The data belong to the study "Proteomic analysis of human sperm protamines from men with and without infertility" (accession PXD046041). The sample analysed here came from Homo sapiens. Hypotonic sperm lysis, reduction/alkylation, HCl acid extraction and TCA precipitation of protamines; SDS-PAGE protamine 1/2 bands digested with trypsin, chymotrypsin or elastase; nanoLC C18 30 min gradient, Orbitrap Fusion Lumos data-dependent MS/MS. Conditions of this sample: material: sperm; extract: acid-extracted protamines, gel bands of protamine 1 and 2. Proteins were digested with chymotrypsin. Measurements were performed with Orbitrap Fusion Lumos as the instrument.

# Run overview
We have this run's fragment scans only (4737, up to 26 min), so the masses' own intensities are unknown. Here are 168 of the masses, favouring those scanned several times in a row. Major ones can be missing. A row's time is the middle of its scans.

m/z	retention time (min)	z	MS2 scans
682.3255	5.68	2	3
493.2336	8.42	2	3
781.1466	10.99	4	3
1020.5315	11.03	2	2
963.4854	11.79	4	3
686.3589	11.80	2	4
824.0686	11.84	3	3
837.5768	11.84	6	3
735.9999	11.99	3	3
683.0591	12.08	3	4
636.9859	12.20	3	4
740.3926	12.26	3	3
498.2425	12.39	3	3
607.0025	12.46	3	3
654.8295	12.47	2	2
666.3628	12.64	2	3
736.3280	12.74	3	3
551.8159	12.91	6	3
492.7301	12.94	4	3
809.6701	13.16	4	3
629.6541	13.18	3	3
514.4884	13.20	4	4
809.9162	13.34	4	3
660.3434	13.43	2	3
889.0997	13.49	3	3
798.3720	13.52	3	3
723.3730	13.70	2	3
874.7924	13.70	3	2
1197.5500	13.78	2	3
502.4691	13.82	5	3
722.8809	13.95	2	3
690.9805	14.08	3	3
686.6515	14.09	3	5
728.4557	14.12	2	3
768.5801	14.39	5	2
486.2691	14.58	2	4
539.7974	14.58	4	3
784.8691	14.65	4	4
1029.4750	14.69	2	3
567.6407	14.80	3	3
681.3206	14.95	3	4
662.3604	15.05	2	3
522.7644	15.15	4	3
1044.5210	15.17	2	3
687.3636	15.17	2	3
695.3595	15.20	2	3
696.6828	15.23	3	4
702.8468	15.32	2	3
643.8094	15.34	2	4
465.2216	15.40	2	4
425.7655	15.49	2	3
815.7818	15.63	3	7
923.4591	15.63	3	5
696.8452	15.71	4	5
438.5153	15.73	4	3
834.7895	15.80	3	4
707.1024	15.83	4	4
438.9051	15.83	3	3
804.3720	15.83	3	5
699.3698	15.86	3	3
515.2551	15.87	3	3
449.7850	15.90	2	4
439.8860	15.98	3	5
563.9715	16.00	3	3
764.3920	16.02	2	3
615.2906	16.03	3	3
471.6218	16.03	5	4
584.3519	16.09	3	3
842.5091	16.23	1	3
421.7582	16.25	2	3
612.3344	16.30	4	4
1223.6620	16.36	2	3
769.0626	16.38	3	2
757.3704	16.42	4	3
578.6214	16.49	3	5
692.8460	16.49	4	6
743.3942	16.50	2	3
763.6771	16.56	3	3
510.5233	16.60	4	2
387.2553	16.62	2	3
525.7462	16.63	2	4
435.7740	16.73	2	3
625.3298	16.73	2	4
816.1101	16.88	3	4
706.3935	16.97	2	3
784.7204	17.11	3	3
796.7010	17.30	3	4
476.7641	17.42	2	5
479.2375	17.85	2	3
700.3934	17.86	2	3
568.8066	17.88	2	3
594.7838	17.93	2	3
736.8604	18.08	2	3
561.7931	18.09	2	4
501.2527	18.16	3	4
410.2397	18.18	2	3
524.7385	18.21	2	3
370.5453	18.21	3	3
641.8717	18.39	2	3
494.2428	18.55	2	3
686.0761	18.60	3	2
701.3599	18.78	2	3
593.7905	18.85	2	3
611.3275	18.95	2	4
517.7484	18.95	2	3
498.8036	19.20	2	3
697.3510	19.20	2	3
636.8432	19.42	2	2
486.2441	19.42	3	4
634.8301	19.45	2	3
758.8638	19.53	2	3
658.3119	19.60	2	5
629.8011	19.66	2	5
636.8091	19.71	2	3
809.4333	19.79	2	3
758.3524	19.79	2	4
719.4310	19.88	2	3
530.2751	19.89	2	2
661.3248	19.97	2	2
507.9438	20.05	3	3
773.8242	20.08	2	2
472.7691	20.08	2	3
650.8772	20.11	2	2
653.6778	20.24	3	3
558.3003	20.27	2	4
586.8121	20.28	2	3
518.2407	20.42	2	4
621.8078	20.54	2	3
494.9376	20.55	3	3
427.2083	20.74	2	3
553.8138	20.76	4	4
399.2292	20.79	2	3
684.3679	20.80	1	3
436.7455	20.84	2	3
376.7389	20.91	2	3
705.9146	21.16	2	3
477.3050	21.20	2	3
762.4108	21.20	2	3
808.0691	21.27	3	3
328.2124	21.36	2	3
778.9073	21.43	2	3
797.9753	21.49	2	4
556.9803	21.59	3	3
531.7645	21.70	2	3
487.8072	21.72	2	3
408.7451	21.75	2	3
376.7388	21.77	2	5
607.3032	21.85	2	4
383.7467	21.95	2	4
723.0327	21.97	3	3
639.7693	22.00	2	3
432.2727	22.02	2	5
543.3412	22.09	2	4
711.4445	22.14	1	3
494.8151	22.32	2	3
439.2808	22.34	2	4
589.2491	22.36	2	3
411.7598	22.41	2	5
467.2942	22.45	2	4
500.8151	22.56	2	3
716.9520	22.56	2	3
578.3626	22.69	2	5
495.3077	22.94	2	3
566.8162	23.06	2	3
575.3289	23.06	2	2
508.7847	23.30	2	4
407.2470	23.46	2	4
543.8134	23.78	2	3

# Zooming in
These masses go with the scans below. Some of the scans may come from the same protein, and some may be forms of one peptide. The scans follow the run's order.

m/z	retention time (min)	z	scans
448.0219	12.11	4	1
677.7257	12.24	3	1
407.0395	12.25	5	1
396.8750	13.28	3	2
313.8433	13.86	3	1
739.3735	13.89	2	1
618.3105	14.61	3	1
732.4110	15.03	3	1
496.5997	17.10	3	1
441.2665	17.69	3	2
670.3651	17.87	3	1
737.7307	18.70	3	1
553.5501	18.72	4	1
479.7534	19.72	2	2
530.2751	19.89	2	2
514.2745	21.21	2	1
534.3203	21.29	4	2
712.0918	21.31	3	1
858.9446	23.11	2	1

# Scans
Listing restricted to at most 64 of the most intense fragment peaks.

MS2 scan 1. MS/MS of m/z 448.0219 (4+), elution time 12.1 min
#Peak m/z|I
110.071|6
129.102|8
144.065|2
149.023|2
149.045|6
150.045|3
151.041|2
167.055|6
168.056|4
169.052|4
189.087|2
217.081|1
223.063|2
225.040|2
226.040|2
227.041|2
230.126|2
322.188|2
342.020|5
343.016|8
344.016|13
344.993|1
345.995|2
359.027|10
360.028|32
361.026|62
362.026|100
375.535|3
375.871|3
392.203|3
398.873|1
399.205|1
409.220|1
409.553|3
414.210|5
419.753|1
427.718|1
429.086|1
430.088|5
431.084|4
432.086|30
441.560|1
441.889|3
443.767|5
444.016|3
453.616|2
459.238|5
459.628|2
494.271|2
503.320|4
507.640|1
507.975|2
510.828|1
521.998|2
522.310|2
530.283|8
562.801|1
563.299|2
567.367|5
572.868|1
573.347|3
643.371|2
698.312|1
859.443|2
Fragment matches:
110.071  imm(H)
414.210  b_4
443.767  prec-NH3^4
444.016  prec-NH3^4 M+1
503.320  y_8^2
507.640  b_13^3
507.975  b_13^3 M+1
522.310  y_4
567.367  y_9^2
573.347  y_14^3
Best match: AARDNKKTRIIPRHL
Conf.: 90%
Could also be: none in contention

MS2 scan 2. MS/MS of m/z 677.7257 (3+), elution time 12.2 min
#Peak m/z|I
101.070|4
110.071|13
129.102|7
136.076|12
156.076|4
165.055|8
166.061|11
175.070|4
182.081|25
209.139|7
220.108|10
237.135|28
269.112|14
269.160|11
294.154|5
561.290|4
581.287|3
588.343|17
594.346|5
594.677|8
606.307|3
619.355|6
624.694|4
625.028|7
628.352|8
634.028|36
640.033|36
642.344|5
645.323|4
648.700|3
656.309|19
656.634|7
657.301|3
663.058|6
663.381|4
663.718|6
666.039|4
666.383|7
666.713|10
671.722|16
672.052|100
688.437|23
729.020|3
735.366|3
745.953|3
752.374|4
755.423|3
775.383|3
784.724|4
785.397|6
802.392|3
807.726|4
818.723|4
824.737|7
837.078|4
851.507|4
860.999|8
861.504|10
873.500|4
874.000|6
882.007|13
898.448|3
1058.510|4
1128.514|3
Fragment matches:
101.070  a_2
110.071  imm(H)
269.160  y_2
642.344  b_12^2
656.309  b_7
671.722  prec-H2O^3
672.052  prec-NH3^3
688.437  y_11^2
745.953  y_12^2
755.423  b_14^2
873.500  b_16-NH3^2
874.000  b_16-NH3^2 M+1
882.007  b_16^2
898.448  b_9
Best match: AGNAARDNKKTRIIPRHL
Conf.: 90%
Could also be: none in contention

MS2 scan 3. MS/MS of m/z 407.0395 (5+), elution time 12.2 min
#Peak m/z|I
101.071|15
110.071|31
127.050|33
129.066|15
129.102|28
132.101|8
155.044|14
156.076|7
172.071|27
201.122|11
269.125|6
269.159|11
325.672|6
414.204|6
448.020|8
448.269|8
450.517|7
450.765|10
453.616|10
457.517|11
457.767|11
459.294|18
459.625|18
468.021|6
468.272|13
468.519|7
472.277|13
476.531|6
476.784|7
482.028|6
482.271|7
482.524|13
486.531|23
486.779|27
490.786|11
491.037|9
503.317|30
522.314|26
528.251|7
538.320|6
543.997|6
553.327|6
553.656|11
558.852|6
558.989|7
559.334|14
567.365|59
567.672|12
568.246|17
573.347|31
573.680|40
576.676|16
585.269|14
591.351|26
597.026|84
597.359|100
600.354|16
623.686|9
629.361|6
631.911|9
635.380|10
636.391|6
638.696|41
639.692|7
Compared with scan 1, this peptide measures about 242.10 Da heavier. The peaks in common include that scan's y_4, y_8^2, y_9^2 and y_14^3.
Fragment matches:
101.071  a_2
110.071  imm(H)
129.066  b_2
132.101  y_1
269.159  y_2
459.294  y_11^3
459.625  y_11^3 M+1
503.317  y_8^2
522.314  y_4
558.852  y_9-NH3^2
567.365  y_9^2
573.347  y_14^3
573.680  y_14^3 M+1
597.026  y_15^3
597.359  y_15^3 M+1
Best match: AGNAARDNKKTRIIPRHL
Conf.: 99%
Could also be: none in contention

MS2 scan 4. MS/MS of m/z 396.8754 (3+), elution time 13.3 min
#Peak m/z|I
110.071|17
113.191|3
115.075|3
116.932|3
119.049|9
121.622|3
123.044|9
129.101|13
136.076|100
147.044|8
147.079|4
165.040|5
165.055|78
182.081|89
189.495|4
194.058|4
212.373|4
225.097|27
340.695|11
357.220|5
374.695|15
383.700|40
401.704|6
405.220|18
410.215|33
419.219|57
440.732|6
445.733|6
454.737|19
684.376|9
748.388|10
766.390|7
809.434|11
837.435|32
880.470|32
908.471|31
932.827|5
Fragment matches:
110.071  imm(H)
136.076  imm(Y)
182.081  y_1
225.097  b_2
374.695  b_8-H2O^2
383.700  b_8^2
410.215  b_9-H2O^2
419.219  b_9^2
445.733  b_10-H2O^2
454.737  b_10^2
748.388  b_8-H2O
766.390  b_8
809.434  a_9
837.435  b_9
880.470  a_10
908.471  b_10
Best match: SHGRVGATAAVY
Conf.: 90%
Could also be: none in contention

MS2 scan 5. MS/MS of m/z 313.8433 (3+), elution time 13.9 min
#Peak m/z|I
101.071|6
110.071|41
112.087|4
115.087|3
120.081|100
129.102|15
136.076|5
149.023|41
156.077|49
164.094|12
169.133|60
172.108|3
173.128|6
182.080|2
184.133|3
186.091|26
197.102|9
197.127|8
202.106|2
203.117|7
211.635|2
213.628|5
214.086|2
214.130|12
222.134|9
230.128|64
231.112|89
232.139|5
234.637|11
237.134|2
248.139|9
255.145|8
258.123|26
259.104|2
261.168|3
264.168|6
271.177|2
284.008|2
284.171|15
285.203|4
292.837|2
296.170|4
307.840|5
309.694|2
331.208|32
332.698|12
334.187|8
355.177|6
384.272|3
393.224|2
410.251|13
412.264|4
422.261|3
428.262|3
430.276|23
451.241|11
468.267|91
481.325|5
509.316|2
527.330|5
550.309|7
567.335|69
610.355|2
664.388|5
Fragment matches:
101.071  a_1
110.071  imm(H)
112.087  imm(R-NH3)
120.081  imm(F)
156.077  y_1
169.133  int PV-CO
197.127  int PV
214.130  int GR
222.134  y_6^3
234.637  y_4^2
237.134  y_2-H2O
248.139  a_2
255.145  y_2
258.123  b_2-H2O
284.171  y_5^2
307.840  prec-H2O^3
332.698  y_6^2
334.187  b_6-H2O^2
355.177  b_3-H2O
410.251  int PVGR
412.264  int VGRV
451.241  y_4-NH3
468.267  y_4
509.316  int PVGRV
550.309  y_5-NH3
567.335  y_5
664.388  y_6
Best match: QFPVGRVH
Conf.: 99%
Could also be: none in contention

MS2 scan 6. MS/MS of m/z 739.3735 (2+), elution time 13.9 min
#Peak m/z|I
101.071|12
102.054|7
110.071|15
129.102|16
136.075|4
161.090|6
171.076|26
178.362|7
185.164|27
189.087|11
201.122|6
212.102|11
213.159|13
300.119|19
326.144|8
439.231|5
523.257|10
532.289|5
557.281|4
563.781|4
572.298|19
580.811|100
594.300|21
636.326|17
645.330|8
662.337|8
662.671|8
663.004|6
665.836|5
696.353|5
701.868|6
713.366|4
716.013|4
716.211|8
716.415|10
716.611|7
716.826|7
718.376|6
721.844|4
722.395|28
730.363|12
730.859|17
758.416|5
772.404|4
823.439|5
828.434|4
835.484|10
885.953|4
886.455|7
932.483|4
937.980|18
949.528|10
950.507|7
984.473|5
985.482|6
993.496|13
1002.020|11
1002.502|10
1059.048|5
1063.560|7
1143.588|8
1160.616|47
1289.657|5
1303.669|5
Fragment matches:
102.054  imm(E)
161.090  a_2
171.076  b_2-H2O
189.087  b_2
212.102  int PN
300.119  b_3-H2O
326.144  int PNN
439.231  int PNNL
523.257  y_4
532.289  y_9^2
572.298  y_10-NH3^2
580.811  y_10^2
594.300  y_5
636.326  y_11-H2O^2
645.330  y_11^2
722.395  y_6
730.363  prec-H2O^2
730.859  prec-NH3^2
835.484  y_7
932.483  y_8-NH3
949.528  y_8
1063.560  y_9
1143.588  y_10-NH3
1160.616  y_10
1289.657  y_11
Best match: STEPNNLKARNSF
Conf.: 99%
Could also be: none in contention

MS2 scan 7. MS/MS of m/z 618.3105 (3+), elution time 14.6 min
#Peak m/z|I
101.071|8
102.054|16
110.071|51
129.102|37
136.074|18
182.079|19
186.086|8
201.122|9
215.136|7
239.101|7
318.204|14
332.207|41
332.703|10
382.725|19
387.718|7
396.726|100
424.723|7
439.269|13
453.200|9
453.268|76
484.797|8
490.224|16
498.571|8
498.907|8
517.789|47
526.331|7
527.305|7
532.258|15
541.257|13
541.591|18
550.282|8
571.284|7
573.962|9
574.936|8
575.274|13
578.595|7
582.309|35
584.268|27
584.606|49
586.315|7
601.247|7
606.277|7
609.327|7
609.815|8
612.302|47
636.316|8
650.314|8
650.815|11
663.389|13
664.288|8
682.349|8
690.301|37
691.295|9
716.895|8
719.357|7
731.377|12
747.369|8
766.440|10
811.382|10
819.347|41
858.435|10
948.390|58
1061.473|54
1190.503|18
Fragment matches:
101.071  imm(Q)
102.054  imm(E)
110.071  imm(H)
332.207  b_5^2
387.718  b_6-H2O^2
396.726  b_6^2
453.268  b_7^2
490.224  y_4
517.789  b_8^2
582.309  b_9^2
601.247  y_5-H2O
612.302  prec-H2O^3
664.288  y_11^2
682.349  b_11^2
690.301  y_6
819.347  y_7
948.390  y_8
1061.473  y_9
1190.503  y_10
Best match: RKLQHELEEAEERAD
Conf.: 99%
Could also be: none in contention

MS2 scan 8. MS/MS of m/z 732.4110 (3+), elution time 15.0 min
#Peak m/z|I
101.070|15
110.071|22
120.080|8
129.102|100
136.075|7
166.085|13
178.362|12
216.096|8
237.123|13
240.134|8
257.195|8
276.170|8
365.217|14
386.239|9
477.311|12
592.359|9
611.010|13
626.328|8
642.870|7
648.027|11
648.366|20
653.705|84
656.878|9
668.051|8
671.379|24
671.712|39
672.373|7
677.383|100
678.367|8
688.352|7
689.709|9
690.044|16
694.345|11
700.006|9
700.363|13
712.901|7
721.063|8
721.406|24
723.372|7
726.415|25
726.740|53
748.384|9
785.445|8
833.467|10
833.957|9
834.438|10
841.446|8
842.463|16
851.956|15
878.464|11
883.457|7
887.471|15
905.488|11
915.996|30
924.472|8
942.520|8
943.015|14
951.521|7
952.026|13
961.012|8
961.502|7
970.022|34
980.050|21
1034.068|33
Fragment matches:
120.080  imm(F)
129.102  b_2^2
166.085  y_1
237.123  y_2
257.195  b_2
276.170  int FK
365.217  y_3
386.239  b_3
477.311  b_8^2
592.359  b_10^2
626.328  y_5
648.366  b_11-NH3^2
656.878  b_11^2
689.709  y_17^3
690.044  y_17^3 M+1
712.901  b_12-NH3^2
721.406  b_12^2
726.415  prec-H2O^3
726.740  prec-NH3^3
785.445  b_13^2
833.467  b_14-H2O^2
833.957  b_14-NH3^2
841.446  y_14^2
842.463  b_14^2
883.457  y_7
905.488  y_15^2
915.996  b_15^2
961.012  y_16-H2O^2
961.502  y_16-NH3^2
970.022  y_16^2
980.050  b_16^2
1034.068  y_17^2
Best match: KKEKARVITEEEKNFKAF
Conf.: 99%
Could also be: none in contention

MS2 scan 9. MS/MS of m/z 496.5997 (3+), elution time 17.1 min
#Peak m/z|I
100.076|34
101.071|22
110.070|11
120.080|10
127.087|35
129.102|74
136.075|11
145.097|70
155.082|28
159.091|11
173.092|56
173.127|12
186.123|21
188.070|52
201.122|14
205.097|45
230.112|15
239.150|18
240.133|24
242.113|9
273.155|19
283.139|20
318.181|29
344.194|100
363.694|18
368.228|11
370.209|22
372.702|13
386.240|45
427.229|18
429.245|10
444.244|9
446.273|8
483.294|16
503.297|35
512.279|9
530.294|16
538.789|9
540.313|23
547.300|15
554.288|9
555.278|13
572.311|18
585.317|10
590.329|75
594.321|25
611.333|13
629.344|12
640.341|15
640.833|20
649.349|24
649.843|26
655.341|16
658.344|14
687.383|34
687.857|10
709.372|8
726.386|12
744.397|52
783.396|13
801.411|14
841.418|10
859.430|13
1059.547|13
Fragment matches:
101.071  imm(Q)
145.097  a_2
155.082  b_2-H2O
159.091  imm(W)
173.092  b_2
173.127  int TV-CO
186.123  int GK
201.122  int TV
205.097  y_1
230.112  int TQ
242.113  int GPS
273.155  a_3
283.139  b_3-H2O
318.181  y_2
344.194  y_6^2
363.694  b_7-H2O^2
370.209  int PSGK
372.702  b_7^2
386.240  int SGKL
429.245  b_4
444.244  int KTVD
446.273  y_3
483.294  int PSGKL
503.297  y_4
512.279  b_5-H2O
530.294  b_5
585.317  y_11-H2O^2
590.329  y_5
594.321  y_11^2
649.349  y_12-H2O^2
649.843  y_12-NH3^2
687.383  y_6
744.397  prec^2
783.396  b_8-H2O
801.411  b_8
841.418  y_8-H2O
859.430  y_8
1059.547  y_10
Best match: ATQKTVDGPSGKLW
Conf.: 99%
Could also be: none in contention

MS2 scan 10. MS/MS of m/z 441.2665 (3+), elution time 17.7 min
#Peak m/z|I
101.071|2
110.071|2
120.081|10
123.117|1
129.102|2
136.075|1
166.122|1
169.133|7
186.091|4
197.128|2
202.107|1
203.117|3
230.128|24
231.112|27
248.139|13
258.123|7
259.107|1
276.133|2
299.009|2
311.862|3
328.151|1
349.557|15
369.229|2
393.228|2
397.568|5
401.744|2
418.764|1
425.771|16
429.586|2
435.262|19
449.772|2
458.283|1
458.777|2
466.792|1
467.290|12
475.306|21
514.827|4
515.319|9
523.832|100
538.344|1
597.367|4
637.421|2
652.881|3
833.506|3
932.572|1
Relative to scan 5, this peptide measures about 382.27 Da heavier. Moved by the same mass, divided by the ion's charge: scan 5's y_1 to 538.344 (y_4 here), y_4^2 to 425.771 (y_7^2 here), y_5^2 to 475.306 (y_8^2 here), y_6^2 to 523.832 (y_9^2 here), y_6^3 to 349.557 (y_9^3 here).
Fragment matches:
101.071  a_1
110.071  imm(H)
120.081  imm(F)
169.133  int PV-CO
197.128  int PV
248.139  a_2
258.123  b_2-H2O
259.107  b_2-NH3
276.133  b_2
349.557  y_9^3
425.771  y_7^2
435.262  prec-H2O^3
466.792  y_8-NH3^2
475.306  y_8^2
515.319  y_9-NH3^2
523.832  y_9^2
538.344  y_4
597.367  y_10^2
833.506  y_7-NH3
932.572  y_8-NH3
Best match: QFPVGRVHRLL
Conf.: 99%
Could also be: none in contention

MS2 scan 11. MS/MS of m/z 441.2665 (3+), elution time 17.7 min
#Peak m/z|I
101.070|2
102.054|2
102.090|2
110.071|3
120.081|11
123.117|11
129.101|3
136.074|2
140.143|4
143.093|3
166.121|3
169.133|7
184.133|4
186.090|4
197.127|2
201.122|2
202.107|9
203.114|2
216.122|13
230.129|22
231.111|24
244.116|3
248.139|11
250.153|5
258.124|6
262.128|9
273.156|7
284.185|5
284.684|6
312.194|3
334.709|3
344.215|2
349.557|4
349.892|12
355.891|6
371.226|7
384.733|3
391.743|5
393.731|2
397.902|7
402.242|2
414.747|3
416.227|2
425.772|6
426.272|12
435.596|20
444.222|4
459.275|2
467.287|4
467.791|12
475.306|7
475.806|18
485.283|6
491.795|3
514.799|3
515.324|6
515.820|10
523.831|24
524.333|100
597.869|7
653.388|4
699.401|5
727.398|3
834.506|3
Same precursor as scan 10 and at about the same time. Shared peaks include scan 10's y_7^2, y_8^2, y_9^2 and y_9^3.
Fragment matches:
101.070  a_1
110.071  imm(H)
120.081  imm(F)
248.139  a_2
258.124  b_2-H2O
349.557  y_9^3
425.772  y_7^2
435.596  prec-NH3^3
475.306  y_8^2
515.324  y_9-NH3^2
523.831  y_9^2
Best match: QFPVGRVHRLL
Conf.: 85%
Could also be: none in contention

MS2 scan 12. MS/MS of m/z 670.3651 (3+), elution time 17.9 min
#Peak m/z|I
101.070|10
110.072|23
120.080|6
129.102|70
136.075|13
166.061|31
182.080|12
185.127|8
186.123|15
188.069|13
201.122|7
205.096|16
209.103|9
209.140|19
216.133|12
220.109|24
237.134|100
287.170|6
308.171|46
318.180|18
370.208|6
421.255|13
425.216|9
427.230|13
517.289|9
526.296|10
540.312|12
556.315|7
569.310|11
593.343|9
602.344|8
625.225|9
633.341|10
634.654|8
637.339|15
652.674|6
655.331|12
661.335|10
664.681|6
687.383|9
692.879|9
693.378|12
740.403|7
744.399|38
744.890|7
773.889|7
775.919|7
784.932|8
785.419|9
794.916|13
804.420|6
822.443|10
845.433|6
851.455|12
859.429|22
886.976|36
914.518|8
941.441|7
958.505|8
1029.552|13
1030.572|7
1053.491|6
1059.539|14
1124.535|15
Against scan 9, the neutral mass is about 521.30 Da heavier. The peaks in common include that scan's y_1, y_2, y_6, y_8 and y_10. Moved by the same mass, divided by the ion's charge: that scan's b_7^2 to 633.341 (b_12^2 here).
Fragment matches:
101.070  imm(Q)
110.072  imm(H)
185.127  int AI
186.123  int GK
201.122  int TV
205.096  y_1
209.103  int HA
209.140  a_2
237.134  b_2
308.171  b_3
318.180  y_2
370.208  int PSGK
421.255  b_4
517.289  b_10-H2O^2
526.296  b_10^2
593.343  b_6
633.341  b_12^2
637.339  y_18^3
664.681  prec-NH3^3
687.383  y_6
744.399  y_7
744.890  b_15-H2O^2
773.889  b_16-NH3^2
794.916  y_15^2
822.443  b_8
851.455  y_16^2
859.429  y_8
886.976  y_17^2
958.505  y_9
1059.539  y_10
Best match: VHAITATQKTVDGPSGKLW
Conf.: 99%
Could also be: none in contention

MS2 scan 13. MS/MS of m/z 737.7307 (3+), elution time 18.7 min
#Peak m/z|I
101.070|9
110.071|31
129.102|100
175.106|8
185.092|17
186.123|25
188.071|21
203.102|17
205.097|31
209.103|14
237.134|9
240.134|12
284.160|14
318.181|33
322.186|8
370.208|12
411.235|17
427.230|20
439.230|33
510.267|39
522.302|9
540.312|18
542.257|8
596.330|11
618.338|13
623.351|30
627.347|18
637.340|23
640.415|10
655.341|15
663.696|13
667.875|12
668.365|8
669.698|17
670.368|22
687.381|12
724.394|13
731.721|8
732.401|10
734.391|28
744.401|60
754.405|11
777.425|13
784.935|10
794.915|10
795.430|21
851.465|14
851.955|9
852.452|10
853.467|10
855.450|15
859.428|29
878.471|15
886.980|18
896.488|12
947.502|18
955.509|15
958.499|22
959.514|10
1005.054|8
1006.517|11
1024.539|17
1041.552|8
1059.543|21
Relative to scan 12, this peptide measures about 202.10 Da heavier. Recurring here: that scan's y_7, y_8, y_9, y_10, y_15^2, y_16^2, y_17^2 and y_18^3. Shifted by that mass: that scan's b_2 to 439.230 (b_4 here), b_3 to 510.267 (b_5 here), b_4 to 623.351 (b_6 here), b_6 to 795.430 (b_8 here), b_8 to 1024.539 (b_10 here).
Fragment matches:
101.070  imm(Q)
110.071  imm(H)
175.106  a_2
185.092  b_2-H2O
186.123  int GK
203.102  b_2
205.097  y_1
209.103  int HA
237.134  int VH
284.160  b_3-H2O
318.181  y_2
322.186  int HAI
370.208  int PSGK
411.235  a_4
439.230  b_4
510.267  b_5
618.338  b_12-H2O^2
623.351  b_6
627.347  b_12^2
637.340  y_18^3
667.875  b_13-H2O^2
668.365  b_13-NH3^2
670.368  y_19^3
687.381  y_6
724.394  b_7
731.721  prec-H2O^3
734.391  b_14^2
744.401  y_7
777.425  b_8-H2O
794.915  y_15^2
795.430  b_8
851.465  y_16^2
859.428  y_8
878.471  b_9-H2O
886.980  y_17^2
896.488  b_9
947.502  b_19^2
955.509  y_18^2
958.499  y_9
1024.539  b_10
1059.543  y_10
Best match: TTVHAITATQKTVDGPSGKLW
Conf.: 99%
Could also be: none in contention

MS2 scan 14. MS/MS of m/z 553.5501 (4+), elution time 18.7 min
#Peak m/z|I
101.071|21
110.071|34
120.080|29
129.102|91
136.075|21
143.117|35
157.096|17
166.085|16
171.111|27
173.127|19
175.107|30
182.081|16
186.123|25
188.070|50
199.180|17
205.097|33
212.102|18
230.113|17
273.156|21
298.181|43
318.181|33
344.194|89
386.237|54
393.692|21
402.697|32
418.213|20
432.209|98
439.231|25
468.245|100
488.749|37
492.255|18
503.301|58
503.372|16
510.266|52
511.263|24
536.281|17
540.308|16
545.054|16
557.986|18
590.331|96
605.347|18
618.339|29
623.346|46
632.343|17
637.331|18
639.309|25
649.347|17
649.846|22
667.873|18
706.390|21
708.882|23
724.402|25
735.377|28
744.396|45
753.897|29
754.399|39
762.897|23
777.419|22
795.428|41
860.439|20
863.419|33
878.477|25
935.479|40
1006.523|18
The same neutral mass as scan 13, at another charge and at about the same time. Recurring here: that scan's b_5, b_6, b_7, b_8, y_1, y_2, y_7 and y_18^3.
Fragment matches:
101.071  imm(Q)
110.071  imm(H)
175.107  a_2
186.123  int GK
205.097  y_1
212.102  int TQ-H2O
230.113  int TQ
273.156  int SGK
318.181  y_2
344.194  y_6^2
386.237  int SGKL
439.231  b_4
492.255  b_5-H2O
503.301  y_4
510.266  b_5
590.331  y_5
605.347  b_6-H2O
618.339  b_12-H2O^2
623.346  b_6
637.331  y_18^3
649.347  y_12-H2O^2
649.846  y_12-NH3^2
667.873  b_13-H2O^2
706.390  b_7-H2O
708.882  y_13^2
724.402  b_7
735.377  y_14-H2O^2
744.396  y_7
753.897  b_15-H2O^2
754.399  b_15-NH3^2
762.897  b_15^2
777.419  b_8-H2O
795.428  b_8
878.477  b_9-H2O
1006.523  b_10-H2O
Best match: TTVHAITATQKTVDGPSGKLW
Conf.: 99%
Could also be: none in contention

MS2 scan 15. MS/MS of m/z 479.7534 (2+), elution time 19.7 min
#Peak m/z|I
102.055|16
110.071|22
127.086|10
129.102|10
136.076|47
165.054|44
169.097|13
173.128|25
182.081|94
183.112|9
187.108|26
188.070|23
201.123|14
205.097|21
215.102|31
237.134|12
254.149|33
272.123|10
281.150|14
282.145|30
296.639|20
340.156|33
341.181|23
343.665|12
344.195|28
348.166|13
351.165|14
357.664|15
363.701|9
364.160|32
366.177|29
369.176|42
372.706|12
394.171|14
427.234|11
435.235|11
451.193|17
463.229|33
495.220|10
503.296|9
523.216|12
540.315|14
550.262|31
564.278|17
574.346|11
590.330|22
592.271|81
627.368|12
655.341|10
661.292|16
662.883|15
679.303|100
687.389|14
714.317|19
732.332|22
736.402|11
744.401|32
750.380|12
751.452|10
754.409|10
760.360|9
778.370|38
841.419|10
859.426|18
Compared with scan 9, the neutral mass is about 529.29 Da lighter. The peaks in common include scan 9's y_1, y_4, y_5, y_6, y_6^2 and y_8. Shifted by that mass: scan 9's b_8 to 272.123 (b_3 here).
Fragment matches:
187.108  a_2
205.097  y_1
215.102  b_2
272.123  b_3
341.181  a_4
344.195  y_6^2
351.165  b_4-H2O
363.701  y_7-H2O^2
369.176  b_4
372.706  y_7^2
495.220  b_6-H2O
503.296  y_4
590.330  y_5
687.389  y_6
736.402  b_8-H2O
744.401  y_7
754.409  b_8
841.419  y_8-H2O
859.426  y_8
Best match: VDGPSGKLW
Conf.: 99%
Could also be: none in contention

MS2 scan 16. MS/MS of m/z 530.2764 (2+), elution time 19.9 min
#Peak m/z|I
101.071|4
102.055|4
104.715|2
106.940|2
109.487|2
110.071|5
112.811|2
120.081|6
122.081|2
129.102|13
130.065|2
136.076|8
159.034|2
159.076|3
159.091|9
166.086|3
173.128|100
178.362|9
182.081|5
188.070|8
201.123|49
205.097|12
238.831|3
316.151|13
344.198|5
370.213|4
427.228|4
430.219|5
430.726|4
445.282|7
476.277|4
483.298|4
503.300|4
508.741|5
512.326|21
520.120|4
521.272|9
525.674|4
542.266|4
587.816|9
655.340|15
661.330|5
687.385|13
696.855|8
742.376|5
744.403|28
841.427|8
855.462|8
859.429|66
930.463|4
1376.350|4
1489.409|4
Relative to scan 15, this peptide measures about 101.05 Da heavier. Shared peaks include scan 15's y_1, y_4, y_6, y_6^2, y_7 and y_8. Shifted by that mass: that scan's b_2 to 316.151 (b_3 here), b_8 to 855.462 (b_9 here).
Fragment matches:
159.091  imm(W)
173.128  a_2
201.123  b_2
205.097  y_1
316.151  b_3
344.198  y_6^2
430.219  y_8^2
503.300  y_4
521.272  prec-H2O^2
687.385  y_6
742.376  b_8
744.403  y_7
841.427  y_8-H2O
855.462  b_9
859.429  y_8
Best match: TVDGPSGKLW
Conf.: 99%
Could also be: none in contention

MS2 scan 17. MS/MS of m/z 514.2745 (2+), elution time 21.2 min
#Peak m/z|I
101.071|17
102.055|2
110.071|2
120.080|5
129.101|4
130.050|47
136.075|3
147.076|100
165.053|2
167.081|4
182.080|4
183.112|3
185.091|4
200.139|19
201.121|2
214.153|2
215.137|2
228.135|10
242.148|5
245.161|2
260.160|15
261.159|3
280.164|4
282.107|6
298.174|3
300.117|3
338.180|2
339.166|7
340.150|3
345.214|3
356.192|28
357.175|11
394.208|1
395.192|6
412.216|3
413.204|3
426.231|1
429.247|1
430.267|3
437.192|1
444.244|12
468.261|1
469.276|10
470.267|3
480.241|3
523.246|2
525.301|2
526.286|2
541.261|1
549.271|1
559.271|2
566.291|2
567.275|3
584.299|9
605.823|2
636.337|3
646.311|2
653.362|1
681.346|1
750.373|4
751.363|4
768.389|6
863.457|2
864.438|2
Fragment matches:
101.071  imm(Q)
130.050  y_1-NH3
147.076  y_1
167.081  int PS-H2O
183.112  int SI-H2O
185.091  int PS
200.139  a_2
201.121  int SI
228.135  b_2
242.148  y_2-H2O
260.160  y_2
280.164  int PSI-H2O
282.107  int DPS-H2O
298.174  int PSI
300.117  int DPS
338.180  b_3-H2O
339.166  b_3-NH3
356.192  b_3
357.175  int QID
413.204  int IDPS
426.231  y_4-H2O
444.244  y_4
469.276  b_4
541.261  y_5-H2O
559.271  y_5
566.291  b_5-H2O
567.275  b_5-NH3
584.299  b_5
653.362  a_6
681.346  b_6
750.373  b_7-H2O
751.363  b_7-NH3
768.389  b_7
863.457  b_8-H2O
864.438  b_8-NH3
Best match: NLQIDPSIQ
Conf.: 99%
Could also be: none in contention

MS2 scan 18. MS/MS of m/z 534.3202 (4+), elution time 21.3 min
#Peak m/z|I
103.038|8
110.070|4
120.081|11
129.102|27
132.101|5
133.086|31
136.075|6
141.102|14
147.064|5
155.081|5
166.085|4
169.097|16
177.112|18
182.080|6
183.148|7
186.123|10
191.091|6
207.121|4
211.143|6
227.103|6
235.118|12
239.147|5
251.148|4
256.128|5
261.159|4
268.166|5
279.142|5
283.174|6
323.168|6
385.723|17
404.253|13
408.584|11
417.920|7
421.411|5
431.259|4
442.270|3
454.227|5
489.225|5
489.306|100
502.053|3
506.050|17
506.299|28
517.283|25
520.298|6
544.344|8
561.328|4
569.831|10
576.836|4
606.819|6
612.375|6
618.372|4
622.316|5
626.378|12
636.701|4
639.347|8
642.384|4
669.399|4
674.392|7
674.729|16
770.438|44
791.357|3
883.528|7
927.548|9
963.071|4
Fragment matches:
132.101  y_1
183.148  a_2
211.143  b_2
256.128  int PAS
385.723  y_7^2
417.920  b_14^3
431.259  y_4
442.270  y_8^2
454.227  int PELN
489.306  y_14^3
506.050  y_21^4
506.299  y_21^4 M+1
544.344  y_5
576.836  b_13^2
618.372  y_19^3
626.378  b_14^2
639.347  int PELNGK
669.399  y_13^2
674.392  y_21^3
770.438  y_7
883.528  y_8
Best match: IPASTGAAKAVGKVIPELNGKL
Conf.: 99%
Could also be: none in contention

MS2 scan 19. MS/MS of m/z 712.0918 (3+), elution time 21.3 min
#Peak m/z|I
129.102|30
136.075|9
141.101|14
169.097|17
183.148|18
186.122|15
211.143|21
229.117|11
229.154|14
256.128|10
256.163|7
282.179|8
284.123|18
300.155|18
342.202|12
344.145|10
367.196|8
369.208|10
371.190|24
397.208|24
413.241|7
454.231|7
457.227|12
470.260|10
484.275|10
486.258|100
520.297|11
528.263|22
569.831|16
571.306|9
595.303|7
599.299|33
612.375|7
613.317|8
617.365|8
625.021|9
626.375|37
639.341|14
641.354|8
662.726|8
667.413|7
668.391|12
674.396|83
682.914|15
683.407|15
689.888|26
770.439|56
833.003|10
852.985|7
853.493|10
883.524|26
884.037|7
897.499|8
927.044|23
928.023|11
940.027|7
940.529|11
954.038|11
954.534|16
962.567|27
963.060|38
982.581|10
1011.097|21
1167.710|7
Same neutral mass as scan 18, in a different charge state and at about the same time. The peaks in common include scan 18's b_2, b_14^2, y_7 and y_8.
Fragment matches:
183.148  a_2
211.143  b_2
256.128  int PAS
282.179  b_3
369.208  b_4
454.231  int PELN
470.260  b_5
484.275  b_11^2
617.365  b_14-H2O^2
626.375  b_14^2
639.341  int PELNGK
674.396  b_15-NH3^2
682.914  b_15^2
770.439  y_7
833.003  y_17^2
883.524  y_8
927.044  y_19^2
954.038  y_20-NH3^2
954.534  y_20-NH3^2 M+1
962.567  y_20^2
963.060  y_20^2 M+1
982.581  y_9
1011.097  y_21^2
1167.710  y_11
Best match: IPASTGAAKAVGKVIPELNGKL
Conf.: 90%
Could also be: none in contention

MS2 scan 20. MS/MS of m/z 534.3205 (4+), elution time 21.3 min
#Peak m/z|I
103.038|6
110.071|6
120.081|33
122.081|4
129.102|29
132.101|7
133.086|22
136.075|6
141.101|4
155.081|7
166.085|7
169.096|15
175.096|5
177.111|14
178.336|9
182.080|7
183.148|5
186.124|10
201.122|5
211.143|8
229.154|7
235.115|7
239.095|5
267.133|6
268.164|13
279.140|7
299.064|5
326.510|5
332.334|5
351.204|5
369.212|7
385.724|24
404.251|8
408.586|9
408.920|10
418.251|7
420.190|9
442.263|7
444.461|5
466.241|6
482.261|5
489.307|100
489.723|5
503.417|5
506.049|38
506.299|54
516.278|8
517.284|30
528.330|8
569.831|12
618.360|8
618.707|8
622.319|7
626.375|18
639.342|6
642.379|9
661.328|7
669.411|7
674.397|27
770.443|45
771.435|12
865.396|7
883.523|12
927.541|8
The same neutral mass as scan 19, at another charge and at about the same time. Recurring here: scan 19's b_2, b_4, b_14^2, y_7 and y_8.
Fragment matches:
132.101  y_1
183.148  a_2
211.143  b_2
351.204  b_4-H2O
369.212  b_4
385.724  y_7^2
442.263  y_8^2
489.307  y_14^3
506.049  y_21^4
506.299  y_21^4 M+1
618.360  y_19^3
626.375  b_14^2
639.342  int PELNGK
669.411  y_13^2
674.397  y_21^3
770.443  y_7
883.523  y_8
Best match: IPASTGAAKAVGKVIPELNGKL
Conf.: 90%
Could also be: none in contention

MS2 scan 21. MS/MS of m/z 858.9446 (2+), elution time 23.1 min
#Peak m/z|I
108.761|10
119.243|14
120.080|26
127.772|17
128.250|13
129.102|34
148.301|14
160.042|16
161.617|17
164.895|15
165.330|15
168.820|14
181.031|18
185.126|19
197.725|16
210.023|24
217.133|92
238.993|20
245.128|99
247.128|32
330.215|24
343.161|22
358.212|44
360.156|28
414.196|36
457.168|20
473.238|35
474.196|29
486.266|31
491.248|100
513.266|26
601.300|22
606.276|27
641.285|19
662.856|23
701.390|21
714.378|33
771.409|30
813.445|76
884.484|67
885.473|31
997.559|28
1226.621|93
Fragment matches:
120.080  imm(F)
185.126  int AI
217.133  int PF-CO
245.128  int PF
247.128  y_2
343.161  int IND
358.212  int PFI
360.156  int DPF
414.196  int AIND
473.238  y_4-H2O
474.196  int NDPF
486.266  b_5
491.248  y_4
601.300  b_6
606.276  y_5
714.378  b_7
813.445  b_8
884.484  b_9
997.559  b_10
1226.621  b_12
Best match: NSGKVDIVAINDPFID
Conf.: 99%
Could also be: none in contention

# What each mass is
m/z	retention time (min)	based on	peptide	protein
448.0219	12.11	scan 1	AARDNKKTRIIPRHL	H2AC6 (or a close relative)
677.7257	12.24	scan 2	AGNAARDNKKTRIIPRHL	H2AC6 (or a close relative)
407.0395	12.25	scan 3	AGNAARDNKKTRIIPRHL	H2AC6 (or a close relative)
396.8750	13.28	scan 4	SHGRVGATAAVY	H2AZ1 (or a close relative)
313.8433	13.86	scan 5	QFPVGRVH	H2AC6 (or a close relative)
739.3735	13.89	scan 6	STEPNNLKARNSF	RPL28
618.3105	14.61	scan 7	RKLQHELEEAEERAD	MYH2 (or a close relative)
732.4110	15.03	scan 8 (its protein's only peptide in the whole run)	KKEKARVITEEEKNFKAF	RPL13 (rests on one peptide)
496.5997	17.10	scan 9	ATQKTVDGPSGKLW	GAPDH
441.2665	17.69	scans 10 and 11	QFPVGRVHRLL	H2AC6 (or a close relative)
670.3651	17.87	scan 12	VHAITATQKTVDGPSGKLW	GAPDH
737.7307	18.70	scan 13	TTVHAITATQKTVDGPSGKLW	GAPDH
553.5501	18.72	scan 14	TTVHAITATQKTVDGPSGKLW	GAPDH
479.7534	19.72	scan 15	VDGPSGKLW	GAPDH
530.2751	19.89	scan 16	TVDGPSGKLW	GAPDH
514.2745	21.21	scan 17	NLQIDPSIQ	KRT5 (or a close relative), a contaminant
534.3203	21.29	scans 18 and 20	IPASTGAAKAVGKVIPELNGKL	GAPDH
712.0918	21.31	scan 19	IPASTGAAKAVGKVIPELNGKL	GAPDH
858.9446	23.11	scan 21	NSGKVDIVAINDPFID	GAPDH

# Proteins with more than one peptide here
- Scans 1, 2, 3, 5, 10 and 11: 4 peptides of Histone H2A type 1-C (H2AC6, Q93077). These scans cover residues 25-35 and 67-84 of its 130 residues. Each could also come from a close relative.
- Scans 9, 12, 13, 14, 15, 16, 18, 19, 20 and 21: 7 peptides of Glyceraldehyde-3-phosphate dehydrogenase (GAPDH, P04406). These scans cover residues 24-39, 176-196 and 207-228 of its 335 residues.